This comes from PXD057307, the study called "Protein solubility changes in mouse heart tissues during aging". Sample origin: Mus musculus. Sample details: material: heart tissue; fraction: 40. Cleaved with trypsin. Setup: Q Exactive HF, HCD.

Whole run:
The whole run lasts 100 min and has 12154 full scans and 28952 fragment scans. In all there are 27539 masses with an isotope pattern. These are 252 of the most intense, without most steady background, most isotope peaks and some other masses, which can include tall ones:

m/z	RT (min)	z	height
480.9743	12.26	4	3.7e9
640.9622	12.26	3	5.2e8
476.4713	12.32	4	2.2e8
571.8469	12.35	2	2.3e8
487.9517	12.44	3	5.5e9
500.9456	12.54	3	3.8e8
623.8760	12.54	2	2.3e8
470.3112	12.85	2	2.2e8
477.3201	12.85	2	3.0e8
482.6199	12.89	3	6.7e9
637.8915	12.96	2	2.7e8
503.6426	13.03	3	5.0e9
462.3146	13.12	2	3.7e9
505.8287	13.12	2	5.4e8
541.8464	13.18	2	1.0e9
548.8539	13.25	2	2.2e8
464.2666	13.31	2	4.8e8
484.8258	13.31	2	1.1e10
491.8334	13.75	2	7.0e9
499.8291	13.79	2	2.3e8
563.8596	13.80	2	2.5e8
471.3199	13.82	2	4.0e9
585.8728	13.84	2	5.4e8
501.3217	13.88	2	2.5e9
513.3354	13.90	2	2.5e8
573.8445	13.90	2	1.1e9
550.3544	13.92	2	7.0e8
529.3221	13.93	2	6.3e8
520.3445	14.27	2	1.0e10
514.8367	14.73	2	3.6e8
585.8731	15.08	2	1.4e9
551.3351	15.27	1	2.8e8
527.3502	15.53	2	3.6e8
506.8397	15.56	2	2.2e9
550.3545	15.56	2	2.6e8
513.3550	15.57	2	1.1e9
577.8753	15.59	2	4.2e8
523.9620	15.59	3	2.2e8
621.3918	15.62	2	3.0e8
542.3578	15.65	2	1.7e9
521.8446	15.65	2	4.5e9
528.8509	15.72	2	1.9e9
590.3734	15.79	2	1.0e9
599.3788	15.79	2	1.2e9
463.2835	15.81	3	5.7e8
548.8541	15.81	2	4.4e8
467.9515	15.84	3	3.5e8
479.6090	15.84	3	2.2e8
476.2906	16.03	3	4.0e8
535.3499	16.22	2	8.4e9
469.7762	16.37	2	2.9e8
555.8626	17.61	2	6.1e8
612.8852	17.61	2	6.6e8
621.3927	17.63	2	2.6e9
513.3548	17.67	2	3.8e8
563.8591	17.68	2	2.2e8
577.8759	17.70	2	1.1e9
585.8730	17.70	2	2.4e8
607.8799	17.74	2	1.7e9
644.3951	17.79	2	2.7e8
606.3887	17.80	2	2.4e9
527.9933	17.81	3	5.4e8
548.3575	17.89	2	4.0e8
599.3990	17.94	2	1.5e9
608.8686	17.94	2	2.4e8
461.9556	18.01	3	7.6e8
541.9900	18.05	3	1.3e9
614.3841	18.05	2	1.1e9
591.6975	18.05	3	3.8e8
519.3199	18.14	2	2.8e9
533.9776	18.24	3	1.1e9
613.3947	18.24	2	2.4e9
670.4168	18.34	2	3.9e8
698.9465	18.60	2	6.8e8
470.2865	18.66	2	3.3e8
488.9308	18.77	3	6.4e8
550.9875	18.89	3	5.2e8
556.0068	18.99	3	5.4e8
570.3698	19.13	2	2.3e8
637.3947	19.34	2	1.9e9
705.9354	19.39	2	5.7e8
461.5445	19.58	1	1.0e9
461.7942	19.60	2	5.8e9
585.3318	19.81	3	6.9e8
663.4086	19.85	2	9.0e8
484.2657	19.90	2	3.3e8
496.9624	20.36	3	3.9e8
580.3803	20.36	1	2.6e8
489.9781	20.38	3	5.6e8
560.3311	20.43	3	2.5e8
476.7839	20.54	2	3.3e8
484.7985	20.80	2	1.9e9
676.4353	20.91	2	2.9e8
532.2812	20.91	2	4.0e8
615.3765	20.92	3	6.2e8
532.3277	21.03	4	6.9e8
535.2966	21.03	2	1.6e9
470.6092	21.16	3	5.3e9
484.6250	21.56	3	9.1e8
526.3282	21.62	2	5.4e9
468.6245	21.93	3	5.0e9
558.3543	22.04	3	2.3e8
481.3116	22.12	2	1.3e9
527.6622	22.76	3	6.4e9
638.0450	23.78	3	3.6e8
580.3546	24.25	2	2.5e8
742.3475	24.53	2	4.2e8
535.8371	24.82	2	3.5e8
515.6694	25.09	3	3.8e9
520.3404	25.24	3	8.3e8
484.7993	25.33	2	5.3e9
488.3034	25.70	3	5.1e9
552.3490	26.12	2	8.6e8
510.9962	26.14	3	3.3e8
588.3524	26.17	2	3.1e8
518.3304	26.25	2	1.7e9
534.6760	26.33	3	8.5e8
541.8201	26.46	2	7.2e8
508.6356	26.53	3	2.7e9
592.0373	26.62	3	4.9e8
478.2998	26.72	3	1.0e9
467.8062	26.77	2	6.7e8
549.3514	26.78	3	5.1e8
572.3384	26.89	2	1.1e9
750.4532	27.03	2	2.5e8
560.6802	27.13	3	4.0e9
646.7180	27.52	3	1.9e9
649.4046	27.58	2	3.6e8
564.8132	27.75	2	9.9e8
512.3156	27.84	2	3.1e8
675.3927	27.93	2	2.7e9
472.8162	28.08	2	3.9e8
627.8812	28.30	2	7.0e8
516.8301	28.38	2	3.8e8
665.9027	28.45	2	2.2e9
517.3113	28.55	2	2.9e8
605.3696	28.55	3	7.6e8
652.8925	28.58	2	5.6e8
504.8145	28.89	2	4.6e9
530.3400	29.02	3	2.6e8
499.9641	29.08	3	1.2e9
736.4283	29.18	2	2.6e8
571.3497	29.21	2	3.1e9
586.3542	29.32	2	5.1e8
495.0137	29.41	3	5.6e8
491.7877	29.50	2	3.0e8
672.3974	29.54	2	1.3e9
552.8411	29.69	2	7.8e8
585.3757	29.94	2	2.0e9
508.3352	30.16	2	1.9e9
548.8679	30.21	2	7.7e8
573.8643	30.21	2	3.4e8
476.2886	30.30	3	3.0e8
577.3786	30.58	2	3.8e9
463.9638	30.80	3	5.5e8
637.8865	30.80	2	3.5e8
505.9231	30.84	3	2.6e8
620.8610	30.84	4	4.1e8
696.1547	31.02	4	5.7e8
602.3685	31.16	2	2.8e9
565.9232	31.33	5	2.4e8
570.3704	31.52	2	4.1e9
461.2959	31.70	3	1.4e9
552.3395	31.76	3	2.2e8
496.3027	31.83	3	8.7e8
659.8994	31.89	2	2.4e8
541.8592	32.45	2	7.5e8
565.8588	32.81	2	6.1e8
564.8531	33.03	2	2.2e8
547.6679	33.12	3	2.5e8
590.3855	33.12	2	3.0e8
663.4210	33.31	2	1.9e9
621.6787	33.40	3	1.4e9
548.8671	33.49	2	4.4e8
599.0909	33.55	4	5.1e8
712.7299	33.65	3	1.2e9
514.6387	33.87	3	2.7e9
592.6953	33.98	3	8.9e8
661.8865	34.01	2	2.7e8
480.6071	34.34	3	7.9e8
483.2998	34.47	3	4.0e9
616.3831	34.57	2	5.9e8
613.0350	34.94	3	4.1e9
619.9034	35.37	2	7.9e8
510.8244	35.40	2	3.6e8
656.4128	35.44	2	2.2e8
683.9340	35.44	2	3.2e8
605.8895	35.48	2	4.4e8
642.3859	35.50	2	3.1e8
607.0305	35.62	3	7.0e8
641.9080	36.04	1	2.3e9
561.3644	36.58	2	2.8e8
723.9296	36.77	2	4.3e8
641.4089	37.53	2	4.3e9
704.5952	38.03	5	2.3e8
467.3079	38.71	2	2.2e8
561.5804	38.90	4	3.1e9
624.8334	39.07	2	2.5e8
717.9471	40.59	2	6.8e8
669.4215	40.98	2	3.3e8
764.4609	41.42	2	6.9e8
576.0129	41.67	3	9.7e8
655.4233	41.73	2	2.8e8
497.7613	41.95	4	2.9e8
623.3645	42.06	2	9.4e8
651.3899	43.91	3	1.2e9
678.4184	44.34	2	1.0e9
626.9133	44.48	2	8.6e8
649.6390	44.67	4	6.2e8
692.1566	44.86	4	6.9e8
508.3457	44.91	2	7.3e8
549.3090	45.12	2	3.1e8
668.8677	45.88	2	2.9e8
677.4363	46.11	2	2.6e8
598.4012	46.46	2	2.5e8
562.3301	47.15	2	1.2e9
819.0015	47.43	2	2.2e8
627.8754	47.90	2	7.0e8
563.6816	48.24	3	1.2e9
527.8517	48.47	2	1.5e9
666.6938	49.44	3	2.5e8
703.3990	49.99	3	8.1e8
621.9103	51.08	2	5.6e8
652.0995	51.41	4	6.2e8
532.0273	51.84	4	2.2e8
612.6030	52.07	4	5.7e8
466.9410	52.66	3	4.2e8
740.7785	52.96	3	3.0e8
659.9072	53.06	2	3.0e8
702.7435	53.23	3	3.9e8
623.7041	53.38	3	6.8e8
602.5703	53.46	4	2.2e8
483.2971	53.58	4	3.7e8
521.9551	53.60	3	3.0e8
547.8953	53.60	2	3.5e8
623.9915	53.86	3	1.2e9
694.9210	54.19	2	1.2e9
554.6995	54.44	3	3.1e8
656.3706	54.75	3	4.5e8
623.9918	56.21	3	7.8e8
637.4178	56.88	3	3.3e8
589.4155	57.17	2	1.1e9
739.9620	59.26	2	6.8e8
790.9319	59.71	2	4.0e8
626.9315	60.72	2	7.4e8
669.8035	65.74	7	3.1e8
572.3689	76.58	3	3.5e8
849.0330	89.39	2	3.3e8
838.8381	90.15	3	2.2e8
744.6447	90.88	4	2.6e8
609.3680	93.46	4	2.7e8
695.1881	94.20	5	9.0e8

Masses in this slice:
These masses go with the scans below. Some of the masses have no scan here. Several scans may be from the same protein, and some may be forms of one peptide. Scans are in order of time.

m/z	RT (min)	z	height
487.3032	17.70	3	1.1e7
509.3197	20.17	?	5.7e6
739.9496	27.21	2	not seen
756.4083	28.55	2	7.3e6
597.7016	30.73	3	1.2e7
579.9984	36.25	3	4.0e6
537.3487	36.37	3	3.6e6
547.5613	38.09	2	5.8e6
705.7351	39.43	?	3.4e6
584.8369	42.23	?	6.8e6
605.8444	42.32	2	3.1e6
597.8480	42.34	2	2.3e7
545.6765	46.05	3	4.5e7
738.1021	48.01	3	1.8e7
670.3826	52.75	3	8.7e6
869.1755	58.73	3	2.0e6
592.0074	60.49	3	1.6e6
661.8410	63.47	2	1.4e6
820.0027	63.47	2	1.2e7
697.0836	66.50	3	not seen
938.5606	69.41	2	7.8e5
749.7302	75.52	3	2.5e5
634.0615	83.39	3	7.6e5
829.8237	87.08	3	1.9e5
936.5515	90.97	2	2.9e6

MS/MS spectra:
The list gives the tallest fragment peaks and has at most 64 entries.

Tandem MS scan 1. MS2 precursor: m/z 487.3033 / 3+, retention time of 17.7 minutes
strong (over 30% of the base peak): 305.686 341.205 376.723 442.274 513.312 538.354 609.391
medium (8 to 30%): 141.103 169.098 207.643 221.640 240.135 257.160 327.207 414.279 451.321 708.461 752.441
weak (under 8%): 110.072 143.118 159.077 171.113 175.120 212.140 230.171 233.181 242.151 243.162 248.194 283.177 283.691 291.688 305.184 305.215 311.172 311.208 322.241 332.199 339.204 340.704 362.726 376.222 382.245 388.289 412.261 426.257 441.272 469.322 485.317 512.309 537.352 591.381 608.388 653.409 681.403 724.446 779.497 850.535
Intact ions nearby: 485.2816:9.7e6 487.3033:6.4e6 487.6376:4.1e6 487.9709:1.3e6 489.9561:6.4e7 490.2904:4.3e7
Marked peaks: 451.321 [y1], 538.354 [y2], 609.391 [y3], 708.461 [y4], 779.497 [y5], 850.535 [y6], 442.274 [b1], 221.640 [b1^2+], 513.312 [b2], 257.160 [b2^2+], 305.686 [b3^2+], 681.403 [b4], 341.205 [b4^2+], 752.441 [b5], 376.723 [b5^2+], 426.257 [b6^2+], 591.381 [y3-18], 332.199 [b4-18^2+], 414.279 [a1], 485.317 [a2], 653.409 [a4], 724.446 [a5], 141.103 [int. AP-28], 143.118 [int. AV-28], 159.077 [int. AS], 169.098 [int. AP], 171.113 [int. AV], 240.135 [int. APA], 242.151 [int. AAV], 311.172 [int. APAA], 339.204 [int. PAAV], 110.072 [imm. H], 305.215 [intact tag]
Possible identities:
1. (tmtpro)-HAPAAVASK(tmtpro), 0.99
Protein: Testin (Tes, P47226)

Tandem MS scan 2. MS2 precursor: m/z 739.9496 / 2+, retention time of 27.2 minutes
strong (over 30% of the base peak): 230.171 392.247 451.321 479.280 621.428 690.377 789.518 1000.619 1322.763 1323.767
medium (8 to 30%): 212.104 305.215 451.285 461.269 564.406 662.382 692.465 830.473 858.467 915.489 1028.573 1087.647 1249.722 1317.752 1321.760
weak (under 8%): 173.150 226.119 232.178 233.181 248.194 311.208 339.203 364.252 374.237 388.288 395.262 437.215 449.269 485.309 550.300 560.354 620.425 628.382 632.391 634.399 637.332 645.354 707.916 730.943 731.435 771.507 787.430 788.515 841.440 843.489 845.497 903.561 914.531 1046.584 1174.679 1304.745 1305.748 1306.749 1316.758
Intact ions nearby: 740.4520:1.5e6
Marked peaks: 451.321 [y1], 564.406 [y2], 621.428 [y3], 692.465 [y4], 789.518 [y5], 395.262 [y5^2+], 903.561 [y6], 1000.619 [y7], 1087.647 [y8], 392.247 [b1], 479.280 [b2], 690.377 [b4], 787.430 [b5], 858.467 [b6], 915.489 [b7], 1028.573 [b8], 461.269 [b2-18], 841.440 [b6-17], 364.252 [a1], 451.285 [a2], 662.382 [a4], 830.473 [a6], 730.943 [prec-18^2+], 731.435 [prec-17^2+], 212.104 [int. PN], 226.119 [int. PAG], 339.203 [int. PAGI], 437.215 [int. PNPAG], 550.300 [int. PNPAGI], 305.215 [intact tag]
Possible identities:
1. (tmtpro)-SSPNPAGIK(tmtpro), 0.99
Protein: Guanylate-binding protein 6 (Gbp6, A0A0G2JDV3)

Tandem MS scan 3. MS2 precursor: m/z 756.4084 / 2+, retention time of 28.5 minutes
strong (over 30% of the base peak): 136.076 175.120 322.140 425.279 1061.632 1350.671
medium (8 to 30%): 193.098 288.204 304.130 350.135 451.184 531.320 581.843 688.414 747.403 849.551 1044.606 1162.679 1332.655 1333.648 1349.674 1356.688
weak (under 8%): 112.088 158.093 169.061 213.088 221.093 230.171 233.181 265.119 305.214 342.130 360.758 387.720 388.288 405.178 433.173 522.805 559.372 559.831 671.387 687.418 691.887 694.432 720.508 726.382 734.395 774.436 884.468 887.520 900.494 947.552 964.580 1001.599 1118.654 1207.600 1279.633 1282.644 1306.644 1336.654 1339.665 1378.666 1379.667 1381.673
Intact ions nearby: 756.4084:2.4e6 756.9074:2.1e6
Marked peaks: 175.120 [y1], 288.204 [y2], 720.508 [y3], 849.551 [y4], 964.580 [y5], 1061.632 [y6], 531.320 [y6^2+], 1162.679 [y7], 581.843 [y7^2+], 691.887 [y9^2+], 350.135 [b3], 451.184 [b4], 158.093 [y1-17], 947.552 [y5-17], 1044.606 [y6-17], 522.805 [y6-17^2+], 169.061 [b2-18], 433.173 [b4-18], 322.140 [a3], 747.403 [prec-18^2+], 193.098 [int. GY-28], 213.088 [int. PD], 221.093 [int. GY], 265.119 [int. YT], 342.130 [int. PDE], 774.436 [int. PDEK(tmtpro)], 887.520 [int. PDEK(tmtpro)L], 112.088 [imm. R-17], 136.076 [imm. Y], 305.214 [intact tag]
Possible identities:
1. (ac)-SGYTPDEK(tmtpro)LR, 0.99
Protein: NADH dehydrogenase [ubiquinone] 1 beta subcomplex subunit 6 (Ndufb6, Q3UIU2)

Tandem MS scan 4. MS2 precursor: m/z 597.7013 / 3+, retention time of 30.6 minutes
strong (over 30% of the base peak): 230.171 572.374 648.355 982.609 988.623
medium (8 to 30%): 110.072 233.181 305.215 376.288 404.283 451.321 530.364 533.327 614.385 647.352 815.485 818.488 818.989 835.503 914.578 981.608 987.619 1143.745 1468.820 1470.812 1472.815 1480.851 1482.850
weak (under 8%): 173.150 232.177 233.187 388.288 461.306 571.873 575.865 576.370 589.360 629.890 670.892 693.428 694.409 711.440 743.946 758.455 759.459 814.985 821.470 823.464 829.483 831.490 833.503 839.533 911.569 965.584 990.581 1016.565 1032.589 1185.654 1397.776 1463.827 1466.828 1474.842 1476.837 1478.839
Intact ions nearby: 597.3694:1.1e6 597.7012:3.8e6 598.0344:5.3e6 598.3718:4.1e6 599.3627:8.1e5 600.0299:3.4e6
Marked peaks: 451.321 [y1], 614.385 [y2], 1143.745 [y4], 572.374 [y4^2+], 629.890 [y5^2+], 694.409 [y6^2+], 404.283 [b1], 533.327 [b2], 648.355 [b3], 589.360 [b5^2+], 670.892 [b6^2+], 376.288 [a1], 693.428 [int. PK(tmtpro)Y], 305.215 [intact tag]
Possible identities:
1. (tmtpro)-VEDPK(tmtpro)YK(tmtpro), 0.99
Protein: ADP-ribose glycohydrolase MACROD1 (Macrod1, Q922B1)

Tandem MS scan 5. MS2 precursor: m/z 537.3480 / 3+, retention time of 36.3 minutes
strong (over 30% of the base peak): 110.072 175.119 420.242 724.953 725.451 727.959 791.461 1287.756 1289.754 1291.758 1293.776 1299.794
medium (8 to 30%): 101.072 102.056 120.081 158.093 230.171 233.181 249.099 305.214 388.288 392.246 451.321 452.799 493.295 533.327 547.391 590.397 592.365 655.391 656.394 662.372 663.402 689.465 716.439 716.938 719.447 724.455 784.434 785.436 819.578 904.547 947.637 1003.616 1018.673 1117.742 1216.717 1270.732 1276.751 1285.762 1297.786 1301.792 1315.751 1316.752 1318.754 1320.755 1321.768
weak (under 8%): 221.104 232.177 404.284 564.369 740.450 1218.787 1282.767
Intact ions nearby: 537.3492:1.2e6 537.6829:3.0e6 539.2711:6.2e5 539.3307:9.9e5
Marked peaks: 175.119 [y1], 819.578 [y4], 947.637 [y5], 1018.673 [y6], 1117.742 [y7], 1218.787 [y8], 392.246 [b1], 493.295 [b2], 592.365 [b3], 663.402 [b4], 791.461 [b5], 904.547 [b6], 1003.616 [b7], 158.093 [y1-17], 590.397 [y2-17], 689.465 [y3-17], 564.369 [a3], 101.072 [imm. Q], 305.214 [intact tag]
Possible identities:
1. (tmtpro)-STVAQLVK(tmtpro)R, 0.99
Protein: ATP synthase F(1) complex subunit alpha, mitochondrial (Atp5f1a, Q03265)

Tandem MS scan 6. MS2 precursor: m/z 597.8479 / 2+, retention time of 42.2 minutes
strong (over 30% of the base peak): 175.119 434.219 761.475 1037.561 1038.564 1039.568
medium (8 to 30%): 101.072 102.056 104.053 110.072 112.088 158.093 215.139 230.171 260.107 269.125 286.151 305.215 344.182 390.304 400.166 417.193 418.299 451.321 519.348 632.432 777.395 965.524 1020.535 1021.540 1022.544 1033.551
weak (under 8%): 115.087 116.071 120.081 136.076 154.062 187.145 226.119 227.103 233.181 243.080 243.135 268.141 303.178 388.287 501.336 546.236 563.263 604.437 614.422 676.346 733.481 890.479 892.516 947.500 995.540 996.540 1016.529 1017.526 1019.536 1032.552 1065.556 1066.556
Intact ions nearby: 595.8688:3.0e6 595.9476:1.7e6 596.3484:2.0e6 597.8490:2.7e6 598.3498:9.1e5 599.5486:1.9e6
Marked peaks: 175.119 [y1], 303.178 [y2], 434.219 [y3], 563.263 [y4], 676.346 [y5], 777.395 [y6], 418.299 [b1], 519.348 [b2], 632.432 [b3], 761.475 [b4], 892.516 [b5], 158.093 [y1-17], 286.151 [y2-17], 417.193 [y3-17], 546.236 [y4-17], 501.336 [b2-18], 614.422 [b3-18], 390.304 [a1], 604.437 [a3], 733.481 [a4], 344.182 [int. TLE], 101.072 [imm. Q], 102.056 [imm. E], 104.053 [imm. M], 112.088 [imm. R-17], 305.215 [intact tag]
Possible identities:
1. (tmtpro)-LTLEMQR, 0.99
Protein: Proline dehydrogenase 1, mitochondrial (Prodh, Q9WU79)

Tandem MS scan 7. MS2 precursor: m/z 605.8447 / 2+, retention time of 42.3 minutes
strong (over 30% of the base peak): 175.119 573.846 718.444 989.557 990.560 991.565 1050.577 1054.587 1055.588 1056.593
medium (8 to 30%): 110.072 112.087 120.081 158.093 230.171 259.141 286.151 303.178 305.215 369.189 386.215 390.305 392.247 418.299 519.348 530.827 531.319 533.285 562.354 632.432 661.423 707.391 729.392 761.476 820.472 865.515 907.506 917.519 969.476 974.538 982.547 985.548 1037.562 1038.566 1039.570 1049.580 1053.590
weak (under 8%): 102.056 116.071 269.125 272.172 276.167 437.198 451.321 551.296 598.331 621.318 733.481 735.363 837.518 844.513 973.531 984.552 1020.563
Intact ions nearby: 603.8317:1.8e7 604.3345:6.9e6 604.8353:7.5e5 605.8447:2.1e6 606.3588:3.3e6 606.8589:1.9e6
Relative to scan 6, the neutral mass is about 15.99 Da heavier. Shared peaks include scan 6's b1, b2, b3, b4, y1 and y2.
Marked peaks: 175.119 [y1], 303.178 [y2], 418.299 [b1], 519.348 [b2], 632.432 [b3], 761.476 [b4], 158.093 [y1-17], 286.151 [y2-17], 386.215 [y3-64], 729.392 [y6-64], 844.513 [b5-64], 390.305 [a1], 733.481 [a4], 573.846 [prec-64^2+], 102.056 [imm. E], 112.087 [imm. R-17], 305.215 [intact tag]
Possible identities:
1. (tmtpro)-LTLEM(ox)QR, 0.99
Protein: Proline dehydrogenase 1, mitochondrial (Prodh, Q9WU79)
Further peaks fit a co-eluting peptide: (tmtpro)-SLGVGFATR, charge 2, m/z 606.36; its peaks: 276.167 [y2], 551.296 [y5], 562.354 [b3], 661.423 [b4], 707.391 [y7], 718.444 [b5], 820.472 [y8], 865.515 [b6]

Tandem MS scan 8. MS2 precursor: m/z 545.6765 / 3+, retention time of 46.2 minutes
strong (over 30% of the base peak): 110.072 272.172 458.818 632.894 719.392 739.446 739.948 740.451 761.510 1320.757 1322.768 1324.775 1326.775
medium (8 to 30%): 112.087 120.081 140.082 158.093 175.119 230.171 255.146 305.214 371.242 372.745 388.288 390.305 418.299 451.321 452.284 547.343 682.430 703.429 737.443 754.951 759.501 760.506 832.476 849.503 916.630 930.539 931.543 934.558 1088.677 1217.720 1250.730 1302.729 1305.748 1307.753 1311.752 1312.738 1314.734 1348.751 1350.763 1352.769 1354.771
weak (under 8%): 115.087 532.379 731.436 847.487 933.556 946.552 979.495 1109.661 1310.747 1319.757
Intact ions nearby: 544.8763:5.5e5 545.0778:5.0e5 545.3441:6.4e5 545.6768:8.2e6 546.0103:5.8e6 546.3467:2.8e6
Marked peaks: 175.119 [y1], 272.172 [y2], 371.242 [y3], 916.630 [y5], 458.818 [y5^2+], 1088.677 [y7], 1217.720 [y8], 418.299 [b1], 547.343 [b2], 719.392 [b4], 832.476 [b5], 632.894 [b6^2+], 682.430 [b7^2+], 158.093 [y1-17], 255.146 [y2-17], 390.305 [a1], 112.087 [imm. R-17], 305.214 [intact tag]
Possible identities:
1. (tmtpro)-LEGDIK(tmtpro)VPR, 0.99
Protein: AHNAK nucleoprotein (Ahnak, E9Q616)

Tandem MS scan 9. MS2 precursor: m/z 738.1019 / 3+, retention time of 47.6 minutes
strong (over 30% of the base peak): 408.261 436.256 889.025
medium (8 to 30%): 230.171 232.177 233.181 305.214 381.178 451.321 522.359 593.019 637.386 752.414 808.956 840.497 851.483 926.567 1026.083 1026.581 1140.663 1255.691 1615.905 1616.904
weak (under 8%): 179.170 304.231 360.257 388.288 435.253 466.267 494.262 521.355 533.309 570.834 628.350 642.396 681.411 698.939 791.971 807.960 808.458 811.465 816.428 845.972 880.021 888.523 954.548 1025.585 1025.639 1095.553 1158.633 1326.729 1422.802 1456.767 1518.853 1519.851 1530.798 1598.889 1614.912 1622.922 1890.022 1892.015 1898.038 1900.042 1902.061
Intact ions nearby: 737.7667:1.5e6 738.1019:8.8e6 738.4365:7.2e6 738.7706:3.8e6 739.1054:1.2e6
Marked peaks: 451.321 [y1], 522.359 [y2], 637.386 [y3], 752.414 [y4], 851.483 [y5], 642.396 [y6^2+], 698.939 [y7^2+], 791.971 [y9^2+], 840.497 [y10^2+], 889.025 [y11^2+], 593.019 [y11^3+], 436.256 [b1], 533.309 [b2], 816.428 [b5], 681.411 [b7^2+], 845.972 [b10^2+], 880.021 [y11-18^2+], 408.261 [a1], 381.178 [int. PPGE], 494.262 [int. PPGEI], 926.567 [int. PPGEIK(tmtpro)], 305.214 [intact tag]
Possible identities:
1. (tmtpro)-MPPGEIK(tmtpro)VDDAK(tmtpro), 0.99
Protein: NADH dehydrogenase [ubiquinone] iron-sulfur protein 2, mitochondrial (Ndufs2, Q91WD5)

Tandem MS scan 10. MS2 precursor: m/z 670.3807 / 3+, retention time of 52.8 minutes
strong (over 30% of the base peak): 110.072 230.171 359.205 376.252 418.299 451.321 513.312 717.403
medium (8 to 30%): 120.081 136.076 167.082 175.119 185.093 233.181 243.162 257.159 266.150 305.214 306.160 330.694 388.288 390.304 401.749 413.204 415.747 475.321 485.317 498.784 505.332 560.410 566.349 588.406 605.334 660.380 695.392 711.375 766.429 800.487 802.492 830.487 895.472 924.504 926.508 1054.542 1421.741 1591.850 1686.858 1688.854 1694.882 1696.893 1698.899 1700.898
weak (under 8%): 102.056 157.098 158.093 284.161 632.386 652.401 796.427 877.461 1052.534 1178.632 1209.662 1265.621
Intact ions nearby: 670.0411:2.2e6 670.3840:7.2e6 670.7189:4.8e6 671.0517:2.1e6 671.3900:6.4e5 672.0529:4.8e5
Marked peaks: 451.321 [y1], 566.349 [y2], 695.392 [y3], 766.429 [y4], 895.472 [y5], 1178.632 [y8], 376.252 [b1], 513.312 [b2], 257.159 [b2^2+], 660.380 [b3], 330.694 [b3^2+], 717.403 [b4], 359.205 [b4^2+], 830.487 [b5], 415.747 [b5^2+], 877.461 [y5-18], 498.784 [b7-18^2+], 485.317 [a2], 632.386 [a3], 802.492 [a5], 157.098 [int. PS-28], 167.082 [int. PS-18], 185.093 [int. PS], 266.150 [int. PSV-18], 284.161 [int. PSV], 413.204 [int. PSVE], 102.056 [imm. E], 110.072 [imm. H], 120.081 [imm. F], 305.214 [intact tag]
Possible identities:
1. (tmtpro)-AHFGLPSVEAEDK(tmtpro) isolated at M+1, 0.90
Protein: AP-1 complex subunit mu-1 (Ap1m1, P35585)
Further peaks fit a co-eluting peptide: (tmtpro)-LGLPDENK(tmtpro)VEMR, charge 3, m/z 670.38; its peaks: 175.119 [y1], 306.160 [y2], 475.321 [b2], 588.406 [b3], 800.487 [b5], 1209.662 [y7], 1421.741 [y9], 1591.850 [y11]

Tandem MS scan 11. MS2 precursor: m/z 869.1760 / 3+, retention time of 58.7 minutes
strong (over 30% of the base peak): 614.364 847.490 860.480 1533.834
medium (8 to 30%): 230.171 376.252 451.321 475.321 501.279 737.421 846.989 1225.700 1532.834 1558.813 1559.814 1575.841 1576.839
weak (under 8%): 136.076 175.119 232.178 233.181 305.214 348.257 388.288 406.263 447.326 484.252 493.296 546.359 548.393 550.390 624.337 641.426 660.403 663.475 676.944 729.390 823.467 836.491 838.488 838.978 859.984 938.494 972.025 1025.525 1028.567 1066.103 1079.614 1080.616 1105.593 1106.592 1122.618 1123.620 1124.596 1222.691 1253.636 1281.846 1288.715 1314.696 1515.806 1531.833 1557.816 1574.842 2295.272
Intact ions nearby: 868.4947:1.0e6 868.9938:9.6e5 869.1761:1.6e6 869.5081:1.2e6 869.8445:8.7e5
Marked peaks: 451.321 [y1], 550.390 [y2], 663.475 [y3], 548.393 [y4^2+], 1281.846 [y6], 641.426 [y6^2+], 676.944 [y7^2+], 1066.103 [y14^2+], 376.252 [b1], 475.321 [b2], 546.359 [b3], 660.403 [b4], 823.467 [b5], 938.494 [b6], 1025.525 [b7], 1124.596 [b8], 1253.636 [b9], 972.025 [b13^2+], 1028.567 [b14^2+], 1106.592 [b8-18], 348.257 [a1], 447.326 [a2], 136.076 [imm. Y], 305.214 [intact tag]
Possible identities:
1. (tmtpro)-AVANYDSVEAGEK(tmtpro)LVK(tmtpro), 0.99
Protein: Peroxisomal multifunctional enzyme type 2 (Hsd17b4, P51660)

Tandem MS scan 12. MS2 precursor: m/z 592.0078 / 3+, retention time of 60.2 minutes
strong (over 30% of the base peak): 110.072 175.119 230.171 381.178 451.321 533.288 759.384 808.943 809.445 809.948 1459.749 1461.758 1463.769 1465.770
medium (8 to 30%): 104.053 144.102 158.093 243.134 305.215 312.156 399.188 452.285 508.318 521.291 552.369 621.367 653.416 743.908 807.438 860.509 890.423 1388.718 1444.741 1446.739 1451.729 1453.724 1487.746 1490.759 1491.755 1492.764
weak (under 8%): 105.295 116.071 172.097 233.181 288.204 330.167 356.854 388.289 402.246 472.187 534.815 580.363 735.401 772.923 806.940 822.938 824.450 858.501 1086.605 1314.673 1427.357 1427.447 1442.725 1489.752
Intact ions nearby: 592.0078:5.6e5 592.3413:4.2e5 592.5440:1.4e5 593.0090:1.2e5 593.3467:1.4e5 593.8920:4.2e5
Marked peaks: 175.119 [y1], 288.204 [y2], 402.246 [y3], 533.288 [y4], 759.384 [y6], 890.423 [y7], 452.285 [b1], 508.318 [b3^2+], 621.367 [b5^2+], 743.908 [b7^2+], 158.093 [y1-17], 735.401 [b7-17^2+], 472.187 [int. PEMN], 104.053 [imm. M], 305.215 [intact tag]
Possible identities:
1. (tmtpro)-FK(tmtpro)MPEMNIR, 0.99
Protein: AHNAK nucleoprotein (Ahnak, E9Q616)

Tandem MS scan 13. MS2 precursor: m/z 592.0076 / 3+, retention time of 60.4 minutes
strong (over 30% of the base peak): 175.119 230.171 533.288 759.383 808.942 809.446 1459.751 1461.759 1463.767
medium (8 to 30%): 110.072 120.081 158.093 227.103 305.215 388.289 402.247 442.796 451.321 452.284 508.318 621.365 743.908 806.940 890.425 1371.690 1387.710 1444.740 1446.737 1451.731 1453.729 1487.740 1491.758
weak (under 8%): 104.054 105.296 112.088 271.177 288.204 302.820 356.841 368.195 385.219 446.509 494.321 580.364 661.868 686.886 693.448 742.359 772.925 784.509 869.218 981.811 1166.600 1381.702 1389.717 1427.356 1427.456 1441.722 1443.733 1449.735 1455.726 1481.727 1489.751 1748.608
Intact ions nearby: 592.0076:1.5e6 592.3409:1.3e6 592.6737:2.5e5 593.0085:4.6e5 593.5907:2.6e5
The same precursor as scan 12 and at about the same time. The peaks in common include scan 12's b5^2+, b7^2+, y1, y2, y3, y4, y6 and y7.
Marked peaks: 175.119 [y1], 288.204 [y2], 402.247 [y3], 533.288 [y4], 759.383 [y6], 890.425 [y7], 661.868 [y8^2+], 452.284 [b1], 442.796 [b2^2+], 508.318 [b3^2+], 621.365 [b5^2+], 686.886 [b6^2+], 743.908 [b7^2+], 158.093 [y1-17], 271.177 [y2-17], 385.219 [y3-17], 742.359 [y6-17], 104.054 [imm. M], 112.088 [imm. R-17], 120.081 [imm. F], 305.215 [intact tag]
Possible identities:
1. (tmtpro)-FK(tmtpro)MPEMNIR, 0.99
Protein: AHNAK nucleoprotein (Ahnak, E9Q616)

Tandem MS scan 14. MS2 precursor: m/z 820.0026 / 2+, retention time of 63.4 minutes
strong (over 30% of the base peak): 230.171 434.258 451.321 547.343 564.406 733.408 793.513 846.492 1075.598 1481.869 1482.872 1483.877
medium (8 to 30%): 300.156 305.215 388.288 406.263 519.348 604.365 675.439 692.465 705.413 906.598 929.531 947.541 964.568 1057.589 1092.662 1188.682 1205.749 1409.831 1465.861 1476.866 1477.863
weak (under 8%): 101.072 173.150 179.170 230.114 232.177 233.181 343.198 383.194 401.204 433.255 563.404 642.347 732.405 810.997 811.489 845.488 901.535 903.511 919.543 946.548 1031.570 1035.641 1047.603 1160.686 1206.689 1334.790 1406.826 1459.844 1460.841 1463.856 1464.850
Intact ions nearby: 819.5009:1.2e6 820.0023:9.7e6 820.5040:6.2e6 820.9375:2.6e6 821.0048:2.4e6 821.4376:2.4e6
Marked peaks: 451.321 [y1], 564.406 [y2], 692.465 [y3], 793.513 [y4], 906.598 [y5], 1035.641 [y6], 1092.662 [y7], 1205.749 [y8], 434.258 [b1], 547.343 [b2], 604.365 [b3], 733.408 [b4], 846.492 [b5], 947.541 [b6], 1075.598 [b7], 1188.682 [b8], 675.439 [y3-17], 929.531 [b6-18], 1057.589 [b7-18], 406.263 [a1], 519.348 [a2], 705.413 [a4], 919.543 [a6], 1047.603 [a7], 1160.686 [a8], 810.997 [prec-18^2+], 811.489 [prec-17^2+], 230.114 [int. TQ], 300.156 [int. IGE], 343.198 [int. LTQ], 401.204 [int. GELT], 101.072 [imm. Q], 305.215 [intact tag]
Possible identities:
1. (tmtpro)-EIGELTQLK(tmtpro), 0.99
Protein: Ras suppressor protein 1 (Rsu1, Q01730)

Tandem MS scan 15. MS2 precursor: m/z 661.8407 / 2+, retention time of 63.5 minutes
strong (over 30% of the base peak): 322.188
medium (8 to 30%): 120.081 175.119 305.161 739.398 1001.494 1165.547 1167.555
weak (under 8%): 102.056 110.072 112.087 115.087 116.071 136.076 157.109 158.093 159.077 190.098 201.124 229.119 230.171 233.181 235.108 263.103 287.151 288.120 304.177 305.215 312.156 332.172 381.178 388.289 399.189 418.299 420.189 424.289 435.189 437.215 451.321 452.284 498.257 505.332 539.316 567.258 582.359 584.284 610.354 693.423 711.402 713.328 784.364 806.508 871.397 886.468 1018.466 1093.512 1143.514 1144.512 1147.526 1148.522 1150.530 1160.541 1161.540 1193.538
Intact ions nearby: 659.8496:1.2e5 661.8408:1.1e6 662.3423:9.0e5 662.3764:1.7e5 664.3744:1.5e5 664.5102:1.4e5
Marked peaks: 175.119 [y1], 322.188 [y2], 437.215 [y3], 584.284 [y4], 713.328 [y5], 784.364 [y6], 871.397 [y7], 452.284 [b1], 539.316 [b2], 610.354 [b3], 739.398 [b4], 886.468 [b5], 1001.494 [b6], 157.109 [y1-18], 158.093 [y1-17], 304.177 [y2-18], 305.161 [y2-17], 420.189 [y3-17], 567.258 [y4-17], 424.289 [a1], 582.359 [a3], 711.402 [a4], 159.077 [int. SA], 235.108 [int. FD-28], 263.103 [int. FD], 288.120 [int. SAE], 435.189 [int. SAEF], 102.056 [imm. E], 112.087 [imm. R-17], 120.081 [imm. F], 305.215 [intact tag]
Possible identities:
1. (tmtpro)-FSAEFDFR, 0.99
Protein: Vitamin K-dependent protein S (Pros1, Q08761)

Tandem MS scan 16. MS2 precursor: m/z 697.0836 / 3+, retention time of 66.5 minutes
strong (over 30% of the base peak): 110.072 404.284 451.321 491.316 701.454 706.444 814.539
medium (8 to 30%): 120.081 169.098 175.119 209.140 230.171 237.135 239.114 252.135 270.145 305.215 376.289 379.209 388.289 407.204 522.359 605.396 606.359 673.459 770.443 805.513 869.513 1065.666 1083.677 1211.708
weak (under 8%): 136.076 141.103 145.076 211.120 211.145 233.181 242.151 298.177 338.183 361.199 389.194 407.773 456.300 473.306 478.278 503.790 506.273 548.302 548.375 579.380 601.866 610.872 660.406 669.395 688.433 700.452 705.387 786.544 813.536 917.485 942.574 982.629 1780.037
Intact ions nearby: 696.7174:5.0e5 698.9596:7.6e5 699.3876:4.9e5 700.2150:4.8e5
Marked peaks: 451.321 [y1], 522.359 [y2], 669.395 [y3], 770.443 [y4], 869.513 [y5], 503.790 [y6^2+], 404.284 [b1], 491.316 [b2], 701.454 [b4], 814.539 [b5], 982.629 [b7], 1083.677 [b8], 610.872 [b9^2+], 660.406 [b10^2+], 605.396 [y3-64], 706.444 [y4-64], 805.513 [y5-64], 942.574 [y6-64], 1211.708 [y9-64], 473.306 [b2-18], 1065.666 [b8-18], 601.866 [b9-18^2+], 376.289 [a1], 673.459 [a4], 786.544 [a5], 141.103 [int. PA-28], 169.098 [int. PA], 209.140 [int. HV-28], 211.120 [int. TH-28], 211.145 [int. PL], 237.135 [int. HV], 239.114 [int. TH], 252.135 [int. PAT-18], 270.145 [int. PAT], 298.177 [int. SPL], 338.183 [int. THV], 407.204 [int. PATH], 506.273 [int. PATHV], 110.072 [imm. H], 305.215 [intact tag]
Possible identities:
1. (tmtpro)-VSPLLPATHVTM(ox)AK(tmtpro), 0.99
Protein: Isoleucine--tRNA ligase, mitochondrial (Iars2, Q8BIJ6)

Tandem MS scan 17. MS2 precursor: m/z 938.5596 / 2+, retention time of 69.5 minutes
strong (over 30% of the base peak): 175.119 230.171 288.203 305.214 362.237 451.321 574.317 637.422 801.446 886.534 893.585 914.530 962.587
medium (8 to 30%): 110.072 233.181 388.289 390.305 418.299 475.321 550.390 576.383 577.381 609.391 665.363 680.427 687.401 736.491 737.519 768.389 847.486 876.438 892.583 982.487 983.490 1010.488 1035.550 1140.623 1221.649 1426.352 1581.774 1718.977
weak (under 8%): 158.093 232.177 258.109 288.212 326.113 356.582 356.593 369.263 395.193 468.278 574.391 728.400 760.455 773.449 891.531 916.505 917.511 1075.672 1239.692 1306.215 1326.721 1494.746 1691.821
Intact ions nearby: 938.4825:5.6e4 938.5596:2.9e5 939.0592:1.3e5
Marked peaks: 451.321 [y1], 550.390 [y2], 637.422 [y3], 736.491 [y4], 962.587 [y6], 1075.672 [y7], 362.237 [b1], 574.317 [b3], 687.401 [b4], 801.446 [b5], 914.530 [b6], 1140.623 [b8], 1239.692 [b9], 1326.721 [b10], 773.449 [a5], 886.534 [a6], 305.214 [intact tag]
Possible identities:
1. (tmtpro)-GPDINLPEVSVK(tmtpro), 0.99
Protein: AHNAK nucleoprotein (Ahnak, E9Q616)

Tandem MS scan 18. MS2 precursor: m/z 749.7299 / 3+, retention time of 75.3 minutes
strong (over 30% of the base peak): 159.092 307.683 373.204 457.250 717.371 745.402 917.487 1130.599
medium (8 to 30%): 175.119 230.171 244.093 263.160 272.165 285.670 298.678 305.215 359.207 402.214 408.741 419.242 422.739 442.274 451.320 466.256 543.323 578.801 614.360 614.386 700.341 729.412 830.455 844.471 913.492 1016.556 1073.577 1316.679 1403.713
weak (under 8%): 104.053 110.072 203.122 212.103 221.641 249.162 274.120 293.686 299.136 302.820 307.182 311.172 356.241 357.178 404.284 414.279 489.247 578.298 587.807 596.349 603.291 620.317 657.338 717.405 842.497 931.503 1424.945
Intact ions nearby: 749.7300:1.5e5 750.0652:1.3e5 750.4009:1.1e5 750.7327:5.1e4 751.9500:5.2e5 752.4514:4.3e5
Marked peaks: 175.119 [y1], 419.242 [y3], 620.317 [y5], 717.371 [y6], 830.455 [y7], 917.487 [y8], 1016.556 [y9], 1073.577 [y10], 1130.599 [y11], 1316.679 [y12], 1403.713 [y13], 442.274 [b1], 221.641 [b1^2+], 543.323 [b2], 272.165 [b2^2+], 614.360 [b3], 307.683 [b3^2+], 745.402 [b4], 373.204 [b4^2+], 844.471 [b5], 422.739 [b5^2+], 931.503 [b6], 466.256 [b6^2+], 587.807 [b8^2+], 402.214 [y3-17], 489.247 [y4-17], 603.291 [y5-17], 700.341 [y6-17], 263.160 [b2-18^2+], 596.349 [b3-18], 298.678 [b3-18^2+], 913.492 [b6-18], 457.250 [b6-18^2+], 578.801 [b8-18^2+], 414.279 [a1], 717.405 [a4], 212.103 [int. PN], 274.120 [int. SW], 299.136 [int. PNS], 104.053 [imm. M], 110.072 [imm. H], 159.092 [imm. W], 305.215 [intact tag]
Possible identities:
1. (tmtpro)-HTAMVSWGGVSIPNSPFR, 0.99
Protein: Filamin-A (Flna, Q8BTM8)

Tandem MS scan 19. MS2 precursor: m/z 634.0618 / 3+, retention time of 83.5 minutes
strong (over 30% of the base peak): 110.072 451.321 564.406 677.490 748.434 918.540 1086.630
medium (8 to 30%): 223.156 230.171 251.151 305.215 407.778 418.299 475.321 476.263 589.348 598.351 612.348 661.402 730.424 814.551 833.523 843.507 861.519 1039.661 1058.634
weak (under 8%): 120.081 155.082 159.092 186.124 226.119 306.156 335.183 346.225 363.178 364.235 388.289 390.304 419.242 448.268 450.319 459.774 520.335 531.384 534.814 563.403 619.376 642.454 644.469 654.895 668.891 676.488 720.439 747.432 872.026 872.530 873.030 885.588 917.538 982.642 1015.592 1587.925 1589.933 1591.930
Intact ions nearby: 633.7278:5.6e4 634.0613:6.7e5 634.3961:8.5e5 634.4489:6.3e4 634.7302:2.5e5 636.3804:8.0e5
Marked peaks: 451.321 [y1], 564.406 [y2], 677.490 [y3], 814.551 [y4], 407.778 [y4^2+], 885.588 [y5], 982.642 [y6], 1039.661 [y7], 520.335 [y7^2+], 418.299 [b1], 475.321 [b2], 661.402 [b3], 748.434 [b4], 861.519 [b5], 918.540 [b6], 1015.592 [b7], 1086.630 [b8], 612.348 [b9^2+], 668.891 [b10^2+], 730.424 [b4-18], 843.507 [b5-18], 390.304 [a1], 720.439 [a4], 833.523 [a5], 1058.634 [a8], 155.082 [int. GP], 223.156 [int. HL-28], 226.119 [int. GPA], 251.151 [int. HL], 306.156 [int. PAH], 363.178 [int. GPAH], 364.235 [int. HLI], 419.242 [int. PAHL], 110.072 [imm. H], 159.092 [imm. W], 305.215 [intact tag]
Possible identities:
1. (tmtpro)-LGWSIGPAHLIK(tmtpro), 0.99
Protein: Kynurenine--oxoglutarate transaminase 3 (Kyat3, Q71RI9)

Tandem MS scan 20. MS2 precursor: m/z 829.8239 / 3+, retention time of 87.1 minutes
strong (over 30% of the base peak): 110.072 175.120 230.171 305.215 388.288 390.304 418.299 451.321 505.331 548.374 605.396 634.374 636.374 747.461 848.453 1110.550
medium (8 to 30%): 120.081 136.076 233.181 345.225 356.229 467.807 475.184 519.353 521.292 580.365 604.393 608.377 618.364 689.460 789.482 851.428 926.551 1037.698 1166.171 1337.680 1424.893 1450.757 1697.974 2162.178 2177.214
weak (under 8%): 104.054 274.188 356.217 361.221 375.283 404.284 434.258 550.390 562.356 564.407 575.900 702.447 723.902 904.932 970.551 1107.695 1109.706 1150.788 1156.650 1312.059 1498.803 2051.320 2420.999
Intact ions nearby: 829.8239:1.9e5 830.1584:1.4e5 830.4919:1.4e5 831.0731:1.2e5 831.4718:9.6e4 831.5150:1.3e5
Marked peaks: 451.321 [y1], 548.374 [y2], 605.396 [y3], 1037.698 [y4], 519.353 [y4^2+], 1150.788 [y5], 575.900 [y5^2+], 689.460 [y7^2+], 926.551 [y11^2+], 418.299 [b1], 505.331 [b2], 636.374 [b3], 848.453 [b5], 1110.550 [b7], 1337.680 [b9], 1450.757 [b10], 970.551 [b12^2+], 618.364 [b3-18], 390.304 [a1], 608.377 [a3], 475.184 [int. PDFD], 104.054 [imm. M], 120.081 [imm. F], 305.215 [intact tag]
Possible identities:
1. (tmtpro)-ISMPDFDLNLK(tmtpro)GPK(tmtpro), 0.99
Protein: AHNAK nucleoprotein (Ahnak, E9Q616)

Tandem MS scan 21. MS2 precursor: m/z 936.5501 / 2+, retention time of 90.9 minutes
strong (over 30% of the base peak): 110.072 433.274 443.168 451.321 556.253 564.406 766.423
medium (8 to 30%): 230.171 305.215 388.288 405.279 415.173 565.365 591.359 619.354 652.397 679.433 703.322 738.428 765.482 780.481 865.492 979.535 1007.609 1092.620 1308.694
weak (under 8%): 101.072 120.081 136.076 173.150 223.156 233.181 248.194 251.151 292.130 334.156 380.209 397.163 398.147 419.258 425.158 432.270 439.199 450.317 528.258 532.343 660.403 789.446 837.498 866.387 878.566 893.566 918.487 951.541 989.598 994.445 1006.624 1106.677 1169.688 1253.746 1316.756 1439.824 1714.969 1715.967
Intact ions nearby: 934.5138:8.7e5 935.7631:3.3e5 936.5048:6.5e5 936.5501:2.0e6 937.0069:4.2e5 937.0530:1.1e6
Marked peaks: 451.321 [y1], 564.406 [y2], 679.433 [y3], 780.481 [y4], 893.566 [y5], 1007.609 [y6], 1106.677 [y7], 1253.746 [y8], 1439.824 [y9], 433.274 [b1], 619.354 [b2], 766.423 [b3], 865.492 [b4], 979.535 [b5], 1092.620 [b6], 1308.694 [b8], 989.598 [y6-18], 405.279 [a1], 591.359 [a2], 738.428 [a3], 837.498 [a4], 951.541 [a5], 334.156 [int. WF], 101.072 [imm. Q], 120.081 [imm. F], 305.215 [intact tag]
Possible identities:
1. (tmtpro)-QWFVNITDIK(tmtpro), 0.99
Protein: Isoleucine--tRNA ligase, mitochondrial (Iars2, Q8BIJ6)

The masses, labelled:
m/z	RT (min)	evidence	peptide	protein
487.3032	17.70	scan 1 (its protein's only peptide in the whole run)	(tmtpro)-HAPAAVASK(tmtpro)	Tes (rests on one peptide)
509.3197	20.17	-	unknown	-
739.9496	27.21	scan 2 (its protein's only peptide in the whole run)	(tmtpro)-SSPNPAGIK(tmtpro)	Gbp6 (rests on one peptide)
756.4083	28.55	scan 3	(ac)-SGYTPDEK(tmtpro)LR	Ndufb6
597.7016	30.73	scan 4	(tmtpro)-VEDPK(tmtpro)YK(tmtpro)	Macrod1
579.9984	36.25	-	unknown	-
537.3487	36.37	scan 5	(tmtpro)-STVAQLVK(tmtpro)R	Atp5f1a
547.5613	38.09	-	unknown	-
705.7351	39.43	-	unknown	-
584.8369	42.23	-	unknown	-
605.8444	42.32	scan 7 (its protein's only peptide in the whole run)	(tmtpro)-LTLEM(ox)QR	Prodh (rests on one peptide)
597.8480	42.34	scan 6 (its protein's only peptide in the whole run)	(tmtpro)-LTLEMQR	Prodh (rests on one peptide)
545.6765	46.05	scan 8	(tmtpro)-LEGDIK(tmtpro)VPR	Ahnak
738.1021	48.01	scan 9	(tmtpro)-MPPGEIK(tmtpro)VDDAK(tmtpro)	Ndufs2
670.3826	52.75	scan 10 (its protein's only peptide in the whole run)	(tmtpro)-AHFGLPSVEAEDK(tmtpro) isolated at M+1	Ap1m1 (rests on one peptide)
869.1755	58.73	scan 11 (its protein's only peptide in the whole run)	(tmtpro)-AVANYDSVEAGEK(tmtpro)LVK(tmtpro)	Hsd17b4 (rests on one peptide)
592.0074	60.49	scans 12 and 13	(tmtpro)-FK(tmtpro)MPEMNIR	Ahnak
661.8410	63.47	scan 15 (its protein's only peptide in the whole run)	(tmtpro)-FSAEFDFR	Pros1 (rests on one peptide)
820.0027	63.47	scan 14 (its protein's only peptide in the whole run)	(tmtpro)-EIGELTQLK(tmtpro)	Rsu1 (rests on one peptide)
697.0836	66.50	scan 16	(tmtpro)-VSPLLPATHVTM(ox)AK(tmtpro)	Iars2
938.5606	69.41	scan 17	(tmtpro)-GPDINLPEVSVK(tmtpro)	Ahnak
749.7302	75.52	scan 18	(tmtpro)-HTAMVSWGGVSIPNSPFR	Flna
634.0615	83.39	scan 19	(tmtpro)-LGWSIGPAHLIK(tmtpro)	Kyat3
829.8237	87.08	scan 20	(tmtpro)-ISMPDFDLNLK(tmtpro)GPK(tmtpro)	Ahnak
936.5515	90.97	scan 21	(tmtpro)-QWFVNITDIK(tmtpro)	Iars2

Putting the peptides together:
- Scans 8, 12, 13, 17 and 20: 4 peptides of AHNAK nucleoprotein (Ahnak, E9Q616). These scans cover residues 683-694, 805-813, 3046-3054 and 4237-4250 of its 5656 residues.
- Scans 16 and 21: 2 peptides of Isoleucine--tRNA ligase, mitochondrial (Iars2, Q8BIJ6). These scans cover residues 373-386 and 480-489 of its 1012 residues.